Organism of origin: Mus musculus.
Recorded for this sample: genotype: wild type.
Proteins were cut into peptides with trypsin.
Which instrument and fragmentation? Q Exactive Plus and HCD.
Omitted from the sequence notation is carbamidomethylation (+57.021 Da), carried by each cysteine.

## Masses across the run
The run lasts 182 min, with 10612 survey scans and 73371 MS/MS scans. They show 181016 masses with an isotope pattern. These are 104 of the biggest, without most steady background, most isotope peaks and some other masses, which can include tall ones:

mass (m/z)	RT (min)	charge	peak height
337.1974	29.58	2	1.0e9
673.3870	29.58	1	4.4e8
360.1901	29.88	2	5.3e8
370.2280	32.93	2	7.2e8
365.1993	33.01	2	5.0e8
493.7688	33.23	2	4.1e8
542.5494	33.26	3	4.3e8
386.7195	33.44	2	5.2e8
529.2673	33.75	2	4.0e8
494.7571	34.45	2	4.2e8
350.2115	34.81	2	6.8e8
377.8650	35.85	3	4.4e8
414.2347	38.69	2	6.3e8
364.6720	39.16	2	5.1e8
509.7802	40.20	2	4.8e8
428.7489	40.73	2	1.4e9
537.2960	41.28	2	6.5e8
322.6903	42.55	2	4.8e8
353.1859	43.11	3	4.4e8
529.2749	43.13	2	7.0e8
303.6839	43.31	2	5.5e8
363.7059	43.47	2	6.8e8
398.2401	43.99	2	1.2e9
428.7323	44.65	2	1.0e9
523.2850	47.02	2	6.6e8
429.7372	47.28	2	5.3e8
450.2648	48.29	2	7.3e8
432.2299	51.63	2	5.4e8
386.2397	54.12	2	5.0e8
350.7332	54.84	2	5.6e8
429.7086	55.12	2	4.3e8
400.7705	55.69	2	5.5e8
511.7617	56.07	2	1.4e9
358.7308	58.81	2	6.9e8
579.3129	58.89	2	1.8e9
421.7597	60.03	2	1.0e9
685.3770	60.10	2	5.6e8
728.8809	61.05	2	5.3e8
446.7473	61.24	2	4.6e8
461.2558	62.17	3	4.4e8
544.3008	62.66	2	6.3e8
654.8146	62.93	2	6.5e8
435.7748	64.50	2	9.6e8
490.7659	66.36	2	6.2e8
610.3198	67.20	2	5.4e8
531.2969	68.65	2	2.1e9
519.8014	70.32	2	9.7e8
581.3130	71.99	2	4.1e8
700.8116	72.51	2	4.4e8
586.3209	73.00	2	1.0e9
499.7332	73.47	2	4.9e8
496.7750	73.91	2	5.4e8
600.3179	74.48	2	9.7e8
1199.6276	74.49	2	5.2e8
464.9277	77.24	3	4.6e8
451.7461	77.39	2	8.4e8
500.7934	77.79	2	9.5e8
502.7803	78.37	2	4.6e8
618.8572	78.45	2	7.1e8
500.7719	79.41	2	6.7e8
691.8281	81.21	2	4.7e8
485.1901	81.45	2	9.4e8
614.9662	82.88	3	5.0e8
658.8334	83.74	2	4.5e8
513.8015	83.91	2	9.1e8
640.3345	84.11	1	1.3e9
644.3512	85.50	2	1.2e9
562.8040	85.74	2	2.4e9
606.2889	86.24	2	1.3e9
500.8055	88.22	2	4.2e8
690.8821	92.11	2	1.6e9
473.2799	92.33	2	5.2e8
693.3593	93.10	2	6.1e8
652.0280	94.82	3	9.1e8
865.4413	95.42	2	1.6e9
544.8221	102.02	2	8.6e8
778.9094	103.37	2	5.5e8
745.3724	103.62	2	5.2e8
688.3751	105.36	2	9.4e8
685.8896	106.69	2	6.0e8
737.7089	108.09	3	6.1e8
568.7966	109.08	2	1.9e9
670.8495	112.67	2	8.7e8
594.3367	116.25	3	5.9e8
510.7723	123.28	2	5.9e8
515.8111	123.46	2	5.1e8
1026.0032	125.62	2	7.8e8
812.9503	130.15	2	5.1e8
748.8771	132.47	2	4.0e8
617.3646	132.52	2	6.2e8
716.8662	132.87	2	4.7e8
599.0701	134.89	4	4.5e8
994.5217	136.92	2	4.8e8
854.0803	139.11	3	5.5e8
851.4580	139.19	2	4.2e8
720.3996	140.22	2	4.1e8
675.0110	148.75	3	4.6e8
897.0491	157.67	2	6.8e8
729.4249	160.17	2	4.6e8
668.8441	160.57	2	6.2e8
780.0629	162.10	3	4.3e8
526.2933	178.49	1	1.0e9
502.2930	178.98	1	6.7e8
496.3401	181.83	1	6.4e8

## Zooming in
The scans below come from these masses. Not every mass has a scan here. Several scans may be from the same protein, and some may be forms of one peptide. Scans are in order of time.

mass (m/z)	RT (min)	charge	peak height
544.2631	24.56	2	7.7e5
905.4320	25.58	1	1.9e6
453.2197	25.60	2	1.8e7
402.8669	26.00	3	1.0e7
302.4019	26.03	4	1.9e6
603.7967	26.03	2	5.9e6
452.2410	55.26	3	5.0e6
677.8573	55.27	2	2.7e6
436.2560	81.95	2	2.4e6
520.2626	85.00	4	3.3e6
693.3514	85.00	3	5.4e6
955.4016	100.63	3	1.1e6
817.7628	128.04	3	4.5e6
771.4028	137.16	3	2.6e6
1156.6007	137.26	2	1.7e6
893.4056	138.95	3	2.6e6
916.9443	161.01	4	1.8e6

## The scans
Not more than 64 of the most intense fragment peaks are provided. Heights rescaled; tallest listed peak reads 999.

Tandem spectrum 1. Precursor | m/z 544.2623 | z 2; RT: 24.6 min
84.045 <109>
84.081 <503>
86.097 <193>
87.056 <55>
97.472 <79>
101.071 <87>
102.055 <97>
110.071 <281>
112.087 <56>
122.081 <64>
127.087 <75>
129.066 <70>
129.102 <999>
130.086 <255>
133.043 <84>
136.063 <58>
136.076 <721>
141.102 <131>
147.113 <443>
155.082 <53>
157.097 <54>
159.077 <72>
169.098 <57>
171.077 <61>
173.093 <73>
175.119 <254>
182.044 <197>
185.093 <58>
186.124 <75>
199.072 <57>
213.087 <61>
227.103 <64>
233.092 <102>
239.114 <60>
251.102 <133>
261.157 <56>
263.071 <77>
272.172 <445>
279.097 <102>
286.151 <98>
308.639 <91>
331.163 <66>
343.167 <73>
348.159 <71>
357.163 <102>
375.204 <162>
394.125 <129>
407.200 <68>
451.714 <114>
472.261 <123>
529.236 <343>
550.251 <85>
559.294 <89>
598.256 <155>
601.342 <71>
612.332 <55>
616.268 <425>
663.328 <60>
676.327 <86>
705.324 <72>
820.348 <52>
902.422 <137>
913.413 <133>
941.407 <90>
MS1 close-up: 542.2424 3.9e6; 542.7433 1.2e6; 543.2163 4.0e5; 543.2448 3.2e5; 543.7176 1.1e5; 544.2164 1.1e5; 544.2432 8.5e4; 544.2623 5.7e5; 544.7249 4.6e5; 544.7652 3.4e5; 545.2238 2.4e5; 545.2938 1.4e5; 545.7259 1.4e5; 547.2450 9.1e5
Fragment assignments: y1 147.113; y3 375.204; y4 472.261; y5 559.294; b2 286.151; b4 529.236; b5 616.268; b5++ 308.639; b6++ 357.163; b8 941.407; y1-H2O 129.102; y1-NH3 130.086; y8-H2O 913.413; b5-H2O 598.256; b6-H2O++ 348.159; immonium E-H2O 84.045; immonium K-NH3 84.081; immonium Q 101.071; immonium E 102.055; immonium R-NH3 112.087
Sequence: REQDSPPMK
Posterior probability: 99%

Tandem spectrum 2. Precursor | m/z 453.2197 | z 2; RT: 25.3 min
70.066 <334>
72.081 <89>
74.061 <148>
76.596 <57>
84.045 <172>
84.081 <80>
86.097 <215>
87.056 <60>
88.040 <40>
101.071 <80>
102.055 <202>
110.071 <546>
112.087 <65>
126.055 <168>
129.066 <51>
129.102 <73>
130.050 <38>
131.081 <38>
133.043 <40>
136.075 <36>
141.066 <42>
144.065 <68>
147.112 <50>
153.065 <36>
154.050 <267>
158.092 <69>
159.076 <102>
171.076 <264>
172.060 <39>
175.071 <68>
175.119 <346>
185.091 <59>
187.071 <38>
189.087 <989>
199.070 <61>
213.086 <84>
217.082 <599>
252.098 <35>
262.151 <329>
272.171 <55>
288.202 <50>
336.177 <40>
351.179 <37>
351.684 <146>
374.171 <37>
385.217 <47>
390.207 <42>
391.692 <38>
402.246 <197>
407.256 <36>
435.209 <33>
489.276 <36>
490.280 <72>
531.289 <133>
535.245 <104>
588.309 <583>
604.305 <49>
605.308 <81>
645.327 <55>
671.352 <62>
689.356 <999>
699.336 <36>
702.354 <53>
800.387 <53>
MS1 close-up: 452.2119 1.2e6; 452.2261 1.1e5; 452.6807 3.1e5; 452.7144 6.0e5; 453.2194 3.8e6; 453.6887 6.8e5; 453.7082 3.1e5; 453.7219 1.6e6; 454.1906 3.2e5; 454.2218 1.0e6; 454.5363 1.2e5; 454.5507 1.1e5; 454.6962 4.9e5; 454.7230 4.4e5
Fragment assignments: y1 175.119; y2 288.202; y3 402.246; y4 531.289; y5 588.309; y6 689.356; b2 217.082; y1-NH3 158.092; y3-NH3 385.217; y6-H2O 671.352; y6-H2O++ 336.177; y7-H2O 800.387; b2-H2O 199.070; a2 189.087; int(TG-CO) 131.081; int(TG-H2O) 141.066; int(TG) 159.076; int(GE) 187.071; immonium T 74.061; immonium E-H2O 84.045; immonium L/I 86.097; immonium N 87.056; immonium E 102.055; immonium R-NH3 112.087
Sequence: SETGENIR
Posterior probability: 99%

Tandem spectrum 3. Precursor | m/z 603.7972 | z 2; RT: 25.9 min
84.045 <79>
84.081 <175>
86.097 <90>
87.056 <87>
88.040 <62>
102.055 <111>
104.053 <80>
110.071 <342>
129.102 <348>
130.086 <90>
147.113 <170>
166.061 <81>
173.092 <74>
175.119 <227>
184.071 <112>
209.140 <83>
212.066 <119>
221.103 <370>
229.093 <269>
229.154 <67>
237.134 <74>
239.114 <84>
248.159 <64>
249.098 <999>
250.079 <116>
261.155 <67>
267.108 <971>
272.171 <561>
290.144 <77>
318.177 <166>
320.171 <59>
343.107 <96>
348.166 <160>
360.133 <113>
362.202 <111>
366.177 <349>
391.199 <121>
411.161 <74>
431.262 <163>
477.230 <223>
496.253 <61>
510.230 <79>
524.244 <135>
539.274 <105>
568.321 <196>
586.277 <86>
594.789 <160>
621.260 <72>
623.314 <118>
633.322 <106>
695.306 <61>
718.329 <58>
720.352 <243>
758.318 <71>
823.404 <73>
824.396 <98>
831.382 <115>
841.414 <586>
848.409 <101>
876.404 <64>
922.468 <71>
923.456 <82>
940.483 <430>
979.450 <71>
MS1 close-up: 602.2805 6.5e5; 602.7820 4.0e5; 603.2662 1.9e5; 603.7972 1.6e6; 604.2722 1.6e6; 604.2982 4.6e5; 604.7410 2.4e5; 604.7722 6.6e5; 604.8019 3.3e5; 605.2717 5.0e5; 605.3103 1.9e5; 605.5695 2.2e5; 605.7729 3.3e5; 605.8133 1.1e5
Fragment assignments: y1 147.113; y2 261.155; y3 318.177; y4 431.262; y5 568.321; y8 841.414; y9 940.483; y10++ 539.274; b2 267.108; b3 366.177; b5 524.244; y1-H2O 129.102; y1-NH3 130.086; y8-H2O 823.404; y8-NH3 824.396; y9-H2O 922.468; y9-NH3 923.456; b2-H2O 249.098; b3-H2O 348.166; b6-H2O 621.260; b7-H2O 758.318; a1 102.055; a2 239.114; a5 496.253; prec-H2O++ 594.789; int(HV-CO) 209.140; int(HV) 237.134; int(GTDH) 411.161; immonium E-H2O 84.045; immonium K-NH3 84.081; immonium L/I 86.097; immonium N 87.056; immonium D 88.040; immonium H 110.071
Sequence: EHVGTDHLGNK
Posterior probability: 99%

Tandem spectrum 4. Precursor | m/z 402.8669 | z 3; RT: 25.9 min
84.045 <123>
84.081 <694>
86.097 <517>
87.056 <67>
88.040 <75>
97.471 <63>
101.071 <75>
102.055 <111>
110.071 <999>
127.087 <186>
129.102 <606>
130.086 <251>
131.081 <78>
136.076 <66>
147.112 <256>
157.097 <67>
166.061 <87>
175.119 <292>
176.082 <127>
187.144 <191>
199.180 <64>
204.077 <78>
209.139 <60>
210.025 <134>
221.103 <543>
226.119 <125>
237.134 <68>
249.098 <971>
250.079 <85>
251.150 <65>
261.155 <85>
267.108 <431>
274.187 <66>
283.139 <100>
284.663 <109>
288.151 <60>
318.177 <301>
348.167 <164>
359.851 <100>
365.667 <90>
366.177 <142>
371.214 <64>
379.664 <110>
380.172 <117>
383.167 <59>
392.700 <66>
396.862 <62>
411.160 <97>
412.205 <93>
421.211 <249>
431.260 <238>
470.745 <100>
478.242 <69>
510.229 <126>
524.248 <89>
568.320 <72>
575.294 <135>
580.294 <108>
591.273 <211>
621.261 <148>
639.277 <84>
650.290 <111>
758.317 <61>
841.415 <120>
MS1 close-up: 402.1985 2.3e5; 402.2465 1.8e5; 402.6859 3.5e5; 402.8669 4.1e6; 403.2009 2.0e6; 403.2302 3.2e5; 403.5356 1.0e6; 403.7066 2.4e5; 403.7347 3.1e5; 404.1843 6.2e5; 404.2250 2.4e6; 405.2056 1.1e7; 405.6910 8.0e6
The same neutral mass as scan 3, at another charge and at about the same time. Shared peaks include that scan's b3, b5, y1, y2, y3, y4, y5 and y8.
Fragment assignments: y1 147.112; y2 261.155; y2++ 131.081; y3 318.177; y4 431.260; y5 568.320; y5++ 284.663; y7++ 392.700; y8 841.415; y8++ 421.211; y9++ 470.745; y10+++ 359.851; b2 267.108; b3 366.177; b5 524.248; b6 639.277; y1-H2O 129.102; y1-NH3 130.086; y8-H2O++ 412.205; b2-H2O 249.098; b3-H2O 348.167; b6-H2O 621.261; b7-H2O 758.317; b7-H2O++ 379.664; a1 102.055; prec-H2O+++ 396.862; int(VG) 157.097; int(HV-CO) 209.139; int(HV) 237.134; int(HL) 251.150; int(GTDH) 411.160; immonium E-H2O 84.045; immonium K-NH3 84.081; immonium L/I 86.097; immonium N 87.056; immonium D 88.040; immonium H 110.071
Sequence: EHVGTDHLGNK
Posterior probability: 99%

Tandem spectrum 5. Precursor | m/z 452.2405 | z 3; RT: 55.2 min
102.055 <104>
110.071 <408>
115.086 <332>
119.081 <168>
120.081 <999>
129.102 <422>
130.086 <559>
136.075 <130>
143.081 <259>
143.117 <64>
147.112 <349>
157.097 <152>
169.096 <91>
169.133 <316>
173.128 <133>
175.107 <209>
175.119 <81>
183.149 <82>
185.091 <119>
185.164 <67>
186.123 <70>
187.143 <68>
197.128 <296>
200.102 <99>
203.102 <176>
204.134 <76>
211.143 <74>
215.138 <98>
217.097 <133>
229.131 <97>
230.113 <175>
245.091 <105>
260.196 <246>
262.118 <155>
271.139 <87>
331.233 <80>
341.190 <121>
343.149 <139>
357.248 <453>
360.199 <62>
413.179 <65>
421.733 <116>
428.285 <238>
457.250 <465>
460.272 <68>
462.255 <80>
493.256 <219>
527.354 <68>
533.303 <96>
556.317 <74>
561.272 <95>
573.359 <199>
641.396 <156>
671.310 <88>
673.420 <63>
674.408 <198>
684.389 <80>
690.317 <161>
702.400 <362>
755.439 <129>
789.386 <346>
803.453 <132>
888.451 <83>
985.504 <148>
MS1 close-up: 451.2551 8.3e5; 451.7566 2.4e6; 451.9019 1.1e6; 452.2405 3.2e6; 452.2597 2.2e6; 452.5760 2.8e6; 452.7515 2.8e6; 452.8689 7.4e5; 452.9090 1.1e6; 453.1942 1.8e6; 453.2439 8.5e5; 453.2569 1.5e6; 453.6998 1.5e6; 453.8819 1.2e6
Fragment assignments: y1 147.112; y2 204.134; y3 341.190; y5 561.272; y6 690.317; y7 789.386; y8 888.451; y9 985.504; y9++ 493.256; b2 143.081; b4 271.139; y1-H2O 129.102; y1-NH3 130.086; a2 115.086; a3 186.123; int(AAG) 200.102; immonium E 102.055; immonium H 110.071; immonium Y 136.075
Sequence: AAAGVPVVEGYHGK
Posterior probability: 99%

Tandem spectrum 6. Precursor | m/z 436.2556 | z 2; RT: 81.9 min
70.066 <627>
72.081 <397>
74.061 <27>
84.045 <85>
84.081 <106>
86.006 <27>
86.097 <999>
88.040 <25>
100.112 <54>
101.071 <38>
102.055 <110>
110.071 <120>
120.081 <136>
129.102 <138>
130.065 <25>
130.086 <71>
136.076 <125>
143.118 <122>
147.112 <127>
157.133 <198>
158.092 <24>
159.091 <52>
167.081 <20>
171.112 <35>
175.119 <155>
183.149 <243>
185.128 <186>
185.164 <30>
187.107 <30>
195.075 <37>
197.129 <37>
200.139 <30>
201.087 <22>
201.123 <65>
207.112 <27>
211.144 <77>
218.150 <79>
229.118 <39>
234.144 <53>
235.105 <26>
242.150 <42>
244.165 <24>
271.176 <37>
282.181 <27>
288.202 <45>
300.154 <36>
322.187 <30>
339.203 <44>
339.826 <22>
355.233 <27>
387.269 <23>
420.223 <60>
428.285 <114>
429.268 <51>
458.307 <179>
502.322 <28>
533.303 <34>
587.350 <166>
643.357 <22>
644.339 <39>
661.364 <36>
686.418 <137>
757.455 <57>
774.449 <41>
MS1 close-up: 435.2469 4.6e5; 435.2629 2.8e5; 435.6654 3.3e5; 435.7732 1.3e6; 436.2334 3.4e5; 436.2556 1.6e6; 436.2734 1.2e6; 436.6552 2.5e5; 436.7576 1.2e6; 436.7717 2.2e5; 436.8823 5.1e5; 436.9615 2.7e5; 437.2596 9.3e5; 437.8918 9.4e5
Fragment assignments: y1 147.112; y2 234.144; y3 420.223; y4 533.303; y5 661.364; y6 774.449; b2 211.144; b3 339.203; y1-H2O 129.102; y1-NH3 130.086; y5-H2O 643.357; y5-NH3 644.339; a2 183.149; int(LQ) 242.150; int(LQL) 355.233; immonium P 70.066; immonium Q-NH3 84.045; immonium K-NH3 84.081; immonium L/I 86.097; immonium Q 101.071; immonium W 159.091
Sequence: PLQLWSK
Posterior probability: 90%

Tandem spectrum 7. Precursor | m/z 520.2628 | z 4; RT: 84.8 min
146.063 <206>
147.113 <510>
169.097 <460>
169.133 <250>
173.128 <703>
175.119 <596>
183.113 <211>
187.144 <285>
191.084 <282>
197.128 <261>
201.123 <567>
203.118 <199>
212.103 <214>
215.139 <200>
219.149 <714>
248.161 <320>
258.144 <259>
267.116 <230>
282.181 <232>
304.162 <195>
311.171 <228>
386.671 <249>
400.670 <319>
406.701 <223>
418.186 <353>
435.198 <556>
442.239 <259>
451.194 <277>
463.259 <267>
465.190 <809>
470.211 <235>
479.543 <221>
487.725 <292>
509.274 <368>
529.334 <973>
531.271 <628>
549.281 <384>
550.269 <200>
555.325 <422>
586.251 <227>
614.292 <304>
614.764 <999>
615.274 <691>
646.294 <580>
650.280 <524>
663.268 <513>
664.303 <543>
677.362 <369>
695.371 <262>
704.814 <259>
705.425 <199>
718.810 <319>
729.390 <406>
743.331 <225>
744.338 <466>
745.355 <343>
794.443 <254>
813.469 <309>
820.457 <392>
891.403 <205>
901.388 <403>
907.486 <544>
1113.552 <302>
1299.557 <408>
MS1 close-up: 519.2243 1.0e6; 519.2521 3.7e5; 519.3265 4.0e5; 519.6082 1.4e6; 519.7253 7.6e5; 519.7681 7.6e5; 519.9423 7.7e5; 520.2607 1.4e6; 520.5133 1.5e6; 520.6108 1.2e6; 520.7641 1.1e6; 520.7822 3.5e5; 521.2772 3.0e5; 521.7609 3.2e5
Fragment assignments: y1 147.113; y2 248.161; y5 529.334; b5 663.268; b6++ 400.670; b7++ 465.190; b9++ 586.251; b10++ 614.764; b11 1299.557; b11++ 650.280; b12++ 718.810; b12+++ 479.543; int(LPA) 282.181
Sequence: DRFEDHEIEGAHLPALTK
Posterior probability: 99%

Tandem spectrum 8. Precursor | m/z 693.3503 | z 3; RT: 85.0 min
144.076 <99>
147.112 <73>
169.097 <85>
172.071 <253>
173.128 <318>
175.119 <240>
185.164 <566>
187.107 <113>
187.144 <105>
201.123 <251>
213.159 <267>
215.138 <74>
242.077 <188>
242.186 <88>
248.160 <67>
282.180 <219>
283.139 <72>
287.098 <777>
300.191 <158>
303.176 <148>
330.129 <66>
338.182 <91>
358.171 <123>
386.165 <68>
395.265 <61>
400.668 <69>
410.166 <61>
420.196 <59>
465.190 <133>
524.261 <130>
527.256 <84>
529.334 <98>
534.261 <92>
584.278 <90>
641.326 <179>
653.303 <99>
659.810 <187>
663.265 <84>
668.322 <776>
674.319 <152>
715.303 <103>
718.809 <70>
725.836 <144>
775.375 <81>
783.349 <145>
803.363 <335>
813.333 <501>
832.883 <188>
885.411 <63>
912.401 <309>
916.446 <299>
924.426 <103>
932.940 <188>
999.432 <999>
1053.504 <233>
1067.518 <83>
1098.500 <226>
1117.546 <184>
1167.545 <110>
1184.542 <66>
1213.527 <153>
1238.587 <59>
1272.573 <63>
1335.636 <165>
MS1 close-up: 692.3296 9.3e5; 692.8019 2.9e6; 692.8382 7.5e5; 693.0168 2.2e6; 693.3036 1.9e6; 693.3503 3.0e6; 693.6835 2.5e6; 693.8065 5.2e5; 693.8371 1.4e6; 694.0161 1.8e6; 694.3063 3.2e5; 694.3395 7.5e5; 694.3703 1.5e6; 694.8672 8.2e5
Fragment assignments: y1 175.119; y2 303.176; y5 674.319; y6 803.363; y7 916.446; y8 1053.504; y8++ 527.256; y9 1167.545; y9++ 584.278; y10 1238.587; y11 1335.636; y11++ 668.322; y12++ 725.836; y13++ 783.349; y14++ 832.883; y16++ 932.940; b2 213.159; b3 300.191; y11-NH3++ 659.810; y16-NH3++ 924.426; b3-H2O 282.180; b4-H2O 395.265; a2 185.164; int(PA) 169.097; int(LS-CO) 173.128; int(LS) 201.123; int(PAN) 283.139; int(VDD) 330.129; int(QEQ) 386.165; int(PANH) 420.196
Sequence: VLSLVDDPANHIENQEQR with an M+1 precursor
Posterior probability: 90%

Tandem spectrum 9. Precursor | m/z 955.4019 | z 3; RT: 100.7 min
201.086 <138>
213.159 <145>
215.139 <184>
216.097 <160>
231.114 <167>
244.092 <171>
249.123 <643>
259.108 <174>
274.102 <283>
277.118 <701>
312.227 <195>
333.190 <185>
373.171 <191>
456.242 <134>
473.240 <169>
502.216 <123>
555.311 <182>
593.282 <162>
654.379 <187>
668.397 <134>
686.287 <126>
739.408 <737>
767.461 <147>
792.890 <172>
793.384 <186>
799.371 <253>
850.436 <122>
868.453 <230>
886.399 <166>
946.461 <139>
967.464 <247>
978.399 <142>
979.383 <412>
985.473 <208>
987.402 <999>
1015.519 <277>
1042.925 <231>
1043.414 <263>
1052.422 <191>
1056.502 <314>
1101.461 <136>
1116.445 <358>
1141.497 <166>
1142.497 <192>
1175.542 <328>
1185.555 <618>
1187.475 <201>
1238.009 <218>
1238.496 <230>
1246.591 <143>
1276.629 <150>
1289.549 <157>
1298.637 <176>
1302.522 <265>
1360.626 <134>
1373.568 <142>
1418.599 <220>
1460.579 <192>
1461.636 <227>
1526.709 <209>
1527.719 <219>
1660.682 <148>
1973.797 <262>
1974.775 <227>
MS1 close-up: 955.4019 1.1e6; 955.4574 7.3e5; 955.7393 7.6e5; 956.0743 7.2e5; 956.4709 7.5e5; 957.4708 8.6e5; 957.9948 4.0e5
Fragment assignments: y8 979.383; y9 1116.445; y10 1302.522; y11 1373.568; y12 1460.579; y14 1660.682; y17 1973.797; y17++ 987.402; y19++ 1101.461; y21++ 1187.475; y22++ 1238.009; b2 277.118; y3-H2O 373.171; y4-H2O 502.216; y17-H2O++ 978.399; y18-H2O++ 1042.925; y18-NH3++ 1043.414; b2-H2O 259.108; b4-H2O 473.240; a2 249.123; int(TGD) 274.102
Sequence: EFITGDVEPTDAESAWHSENEEEDK
Posterior probability: 90%

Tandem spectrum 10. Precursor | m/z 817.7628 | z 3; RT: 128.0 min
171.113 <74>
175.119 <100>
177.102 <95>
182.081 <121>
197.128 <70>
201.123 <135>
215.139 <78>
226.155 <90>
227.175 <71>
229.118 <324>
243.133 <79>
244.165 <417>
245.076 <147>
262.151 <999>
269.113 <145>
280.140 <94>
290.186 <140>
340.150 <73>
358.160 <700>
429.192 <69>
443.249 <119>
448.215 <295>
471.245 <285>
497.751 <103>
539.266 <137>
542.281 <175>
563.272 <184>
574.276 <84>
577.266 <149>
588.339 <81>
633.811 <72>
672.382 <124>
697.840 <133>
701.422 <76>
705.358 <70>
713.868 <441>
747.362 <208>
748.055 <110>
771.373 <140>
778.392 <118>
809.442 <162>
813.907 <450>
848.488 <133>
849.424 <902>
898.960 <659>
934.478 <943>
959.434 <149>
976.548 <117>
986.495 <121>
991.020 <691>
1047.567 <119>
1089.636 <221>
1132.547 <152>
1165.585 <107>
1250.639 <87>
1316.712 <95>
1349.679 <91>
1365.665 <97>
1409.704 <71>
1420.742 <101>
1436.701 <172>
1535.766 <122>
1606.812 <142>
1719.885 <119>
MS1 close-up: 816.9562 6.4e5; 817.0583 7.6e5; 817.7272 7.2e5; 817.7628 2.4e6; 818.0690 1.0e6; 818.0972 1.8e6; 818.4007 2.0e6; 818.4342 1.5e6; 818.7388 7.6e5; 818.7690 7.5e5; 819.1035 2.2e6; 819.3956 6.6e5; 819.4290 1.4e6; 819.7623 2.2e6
Fragment assignments: y1 175.119; y2 262.151; y4 448.215; y7 747.362; y9 959.434; y13++ 713.868; y14++ 778.392; y15++ 813.907; y16++ 849.424; y17++ 898.960; y18++ 934.478; y19++ 991.020; y20++ 1047.567; b2 229.118; b3 358.160; b4 471.245; y13-NH3 1409.704; y13-NH3++ 705.358; b3-H2O 340.150; a2 201.123; a4 443.249; int(AV) 171.113; int(TL-H2O) 197.128; int(TL) 215.139; int(IL) 227.175; int(EI) 243.133; int(DE) 245.076
Sequence: LDEILAVAAEPTLRPDIADADSR
Posterior probability: 99%

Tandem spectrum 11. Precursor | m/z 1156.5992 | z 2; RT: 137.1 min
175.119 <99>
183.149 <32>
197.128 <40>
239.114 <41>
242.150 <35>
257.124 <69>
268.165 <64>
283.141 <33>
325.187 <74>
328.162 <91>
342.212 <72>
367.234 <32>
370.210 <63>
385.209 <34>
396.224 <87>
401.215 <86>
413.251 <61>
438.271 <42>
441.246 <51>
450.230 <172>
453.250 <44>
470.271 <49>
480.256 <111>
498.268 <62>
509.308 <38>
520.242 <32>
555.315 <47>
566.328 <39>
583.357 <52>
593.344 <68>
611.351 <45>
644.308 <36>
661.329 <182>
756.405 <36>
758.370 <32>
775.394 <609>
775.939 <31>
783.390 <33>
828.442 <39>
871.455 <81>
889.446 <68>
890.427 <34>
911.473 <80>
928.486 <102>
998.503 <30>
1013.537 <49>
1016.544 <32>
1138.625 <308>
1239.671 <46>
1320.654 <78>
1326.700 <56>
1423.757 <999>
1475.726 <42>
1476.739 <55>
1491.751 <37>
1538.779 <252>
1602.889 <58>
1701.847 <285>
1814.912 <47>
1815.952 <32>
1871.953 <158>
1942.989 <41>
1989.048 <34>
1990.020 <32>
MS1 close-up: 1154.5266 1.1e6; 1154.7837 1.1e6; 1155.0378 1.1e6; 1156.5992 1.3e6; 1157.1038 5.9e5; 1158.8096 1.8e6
Fragment assignments: y1 175.119; y3 401.215; y5 661.329; y8 928.486; y10 1138.625; y11 1239.671; y12 1326.700; y13 1423.757; y15 1701.847; y17 1871.953; y18 1942.989; b3 242.150; b5 370.210; b6 441.246; b7 498.268; b8 611.351; b10 889.446; b17 1538.779; y5-NH3 644.308; y19-H2O++ 998.503; b7-H2O 480.256; b8-H2O 593.344; b9-H2O 756.405; a5 342.212; a6 413.251; a7 470.271; a8 583.357; int(GAGA) 257.124; int(PLG) 268.165
Sequence: LGAGAAGLYDPSTPLGPLPYPER
Posterior probability: 99%

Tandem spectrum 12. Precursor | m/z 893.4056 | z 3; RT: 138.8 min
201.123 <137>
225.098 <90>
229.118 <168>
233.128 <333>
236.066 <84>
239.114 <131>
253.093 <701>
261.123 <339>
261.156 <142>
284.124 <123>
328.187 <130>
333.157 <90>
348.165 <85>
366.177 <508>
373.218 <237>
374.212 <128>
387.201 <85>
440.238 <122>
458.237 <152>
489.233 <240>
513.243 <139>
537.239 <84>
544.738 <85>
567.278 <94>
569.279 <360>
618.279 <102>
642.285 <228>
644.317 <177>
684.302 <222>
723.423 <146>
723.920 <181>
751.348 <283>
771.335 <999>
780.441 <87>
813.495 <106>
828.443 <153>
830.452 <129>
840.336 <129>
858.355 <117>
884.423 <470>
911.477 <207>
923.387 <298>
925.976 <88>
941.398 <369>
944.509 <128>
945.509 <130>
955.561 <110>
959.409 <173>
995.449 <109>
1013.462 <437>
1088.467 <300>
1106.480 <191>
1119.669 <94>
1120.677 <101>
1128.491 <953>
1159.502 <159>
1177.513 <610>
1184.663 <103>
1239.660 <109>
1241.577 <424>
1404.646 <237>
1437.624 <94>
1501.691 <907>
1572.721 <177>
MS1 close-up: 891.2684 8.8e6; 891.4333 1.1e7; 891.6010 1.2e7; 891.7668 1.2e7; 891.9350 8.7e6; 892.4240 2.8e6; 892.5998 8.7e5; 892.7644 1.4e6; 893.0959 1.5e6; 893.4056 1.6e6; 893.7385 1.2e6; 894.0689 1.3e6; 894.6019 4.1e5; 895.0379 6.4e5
Fragment assignments: y3 440.238; y4 569.279; y5 684.302; y7 884.423; y8 1013.462; y9 1128.491; y10 1241.577; y11 1404.646; y12 1501.691; y12++ 751.348; y13 1572.721; b2 253.093; b3 366.177; b4 513.243; b5 642.285; b6 771.335; b7 858.355; b8 959.409; b9 1106.480; b10 1177.513; b12 1437.624; y8-H2O 995.449; b3-H2O 348.165; b8-H2O 941.398; b9-H2O 1088.467; b9-H2O++ 544.738; b10-H2O 1159.502; a2 225.098; int(LS) 201.123; int(ID) 229.118; int(PY-CO) 233.128; int(PY) 261.123; int(PYID) 489.233; int(PYIDE) 618.279
Sequence: DHLFEESTFAPYIDELSDEQHR
Posterior probability: 99%

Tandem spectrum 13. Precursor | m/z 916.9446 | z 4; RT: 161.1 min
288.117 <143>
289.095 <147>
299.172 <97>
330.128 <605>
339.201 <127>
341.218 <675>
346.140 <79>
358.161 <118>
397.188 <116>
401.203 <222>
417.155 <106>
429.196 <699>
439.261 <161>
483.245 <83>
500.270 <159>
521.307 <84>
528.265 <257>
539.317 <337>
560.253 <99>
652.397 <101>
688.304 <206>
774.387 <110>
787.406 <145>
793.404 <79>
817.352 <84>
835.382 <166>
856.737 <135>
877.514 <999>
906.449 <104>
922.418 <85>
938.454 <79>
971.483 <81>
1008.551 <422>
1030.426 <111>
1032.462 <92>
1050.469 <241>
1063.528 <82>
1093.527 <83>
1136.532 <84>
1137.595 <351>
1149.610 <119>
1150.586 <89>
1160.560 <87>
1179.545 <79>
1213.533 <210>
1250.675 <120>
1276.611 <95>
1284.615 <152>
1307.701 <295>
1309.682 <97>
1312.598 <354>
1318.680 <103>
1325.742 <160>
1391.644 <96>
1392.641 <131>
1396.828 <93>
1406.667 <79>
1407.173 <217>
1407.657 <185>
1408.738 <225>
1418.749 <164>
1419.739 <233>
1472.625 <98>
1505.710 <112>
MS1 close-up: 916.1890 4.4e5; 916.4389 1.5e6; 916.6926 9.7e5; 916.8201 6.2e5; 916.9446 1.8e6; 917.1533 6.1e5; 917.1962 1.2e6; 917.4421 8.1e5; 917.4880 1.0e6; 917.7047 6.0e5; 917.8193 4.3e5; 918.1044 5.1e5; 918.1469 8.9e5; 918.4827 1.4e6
Fragment assignments: no ion series assigned
Sequence: no confident match

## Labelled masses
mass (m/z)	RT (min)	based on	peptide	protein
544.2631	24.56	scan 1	REQDSPPMK	Rtn1
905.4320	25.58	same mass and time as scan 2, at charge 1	SETGENIR	Hspa9
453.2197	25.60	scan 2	SETGENIR	Hspa9
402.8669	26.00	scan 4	EHVGTDHLGNK	Ndufaf2
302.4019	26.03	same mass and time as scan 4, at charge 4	EHVGTDHLGNK	Ndufaf2
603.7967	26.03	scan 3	EHVGTDHLGNK	Ndufaf2
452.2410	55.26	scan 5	AAAGVPVVEGYHGK	Mccc1
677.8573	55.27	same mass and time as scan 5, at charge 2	AAAGVPVVEGYHGK	Mccc1
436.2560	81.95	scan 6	PLQLWSK	Shank3
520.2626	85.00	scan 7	DRFEDHEIEGAHLPALTK	Shank3
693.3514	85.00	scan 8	VLSLVDDPANHIENQEQR with an M+1 precursor	Mrpl37
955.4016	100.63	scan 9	EFITGDVEPTDAESAWHSENEEEDK	Nap1l4
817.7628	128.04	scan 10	LDEILAVAAEPTLRPDIADADSR	Shank3
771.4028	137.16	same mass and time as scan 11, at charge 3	LGAGAAGLYDPSTPLGPLPYPER	Shank3
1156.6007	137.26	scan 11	LGAGAAGLYDPSTPLGPLPYPER	Shank3
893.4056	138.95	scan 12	DHLFEESTFAPYIDELSDEQHR	Rtn1
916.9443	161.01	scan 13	unassigned	-

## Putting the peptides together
- Scans 1 and 12: 2 peptides of Reticulon-1 (Rtn1, Q8K0T0). These scans cover residues 252-273 and 483-491 of its 780 residues.
- Scans 6, 7, 10 and 11: 4 peptides of SH3 and multiple ankyrin repeat domains protein 3 (Shank3, Q4ACU6). These scans cover residues 713-735, 862-884, 1663-1669 and 1686-1703 of its 1730 residues.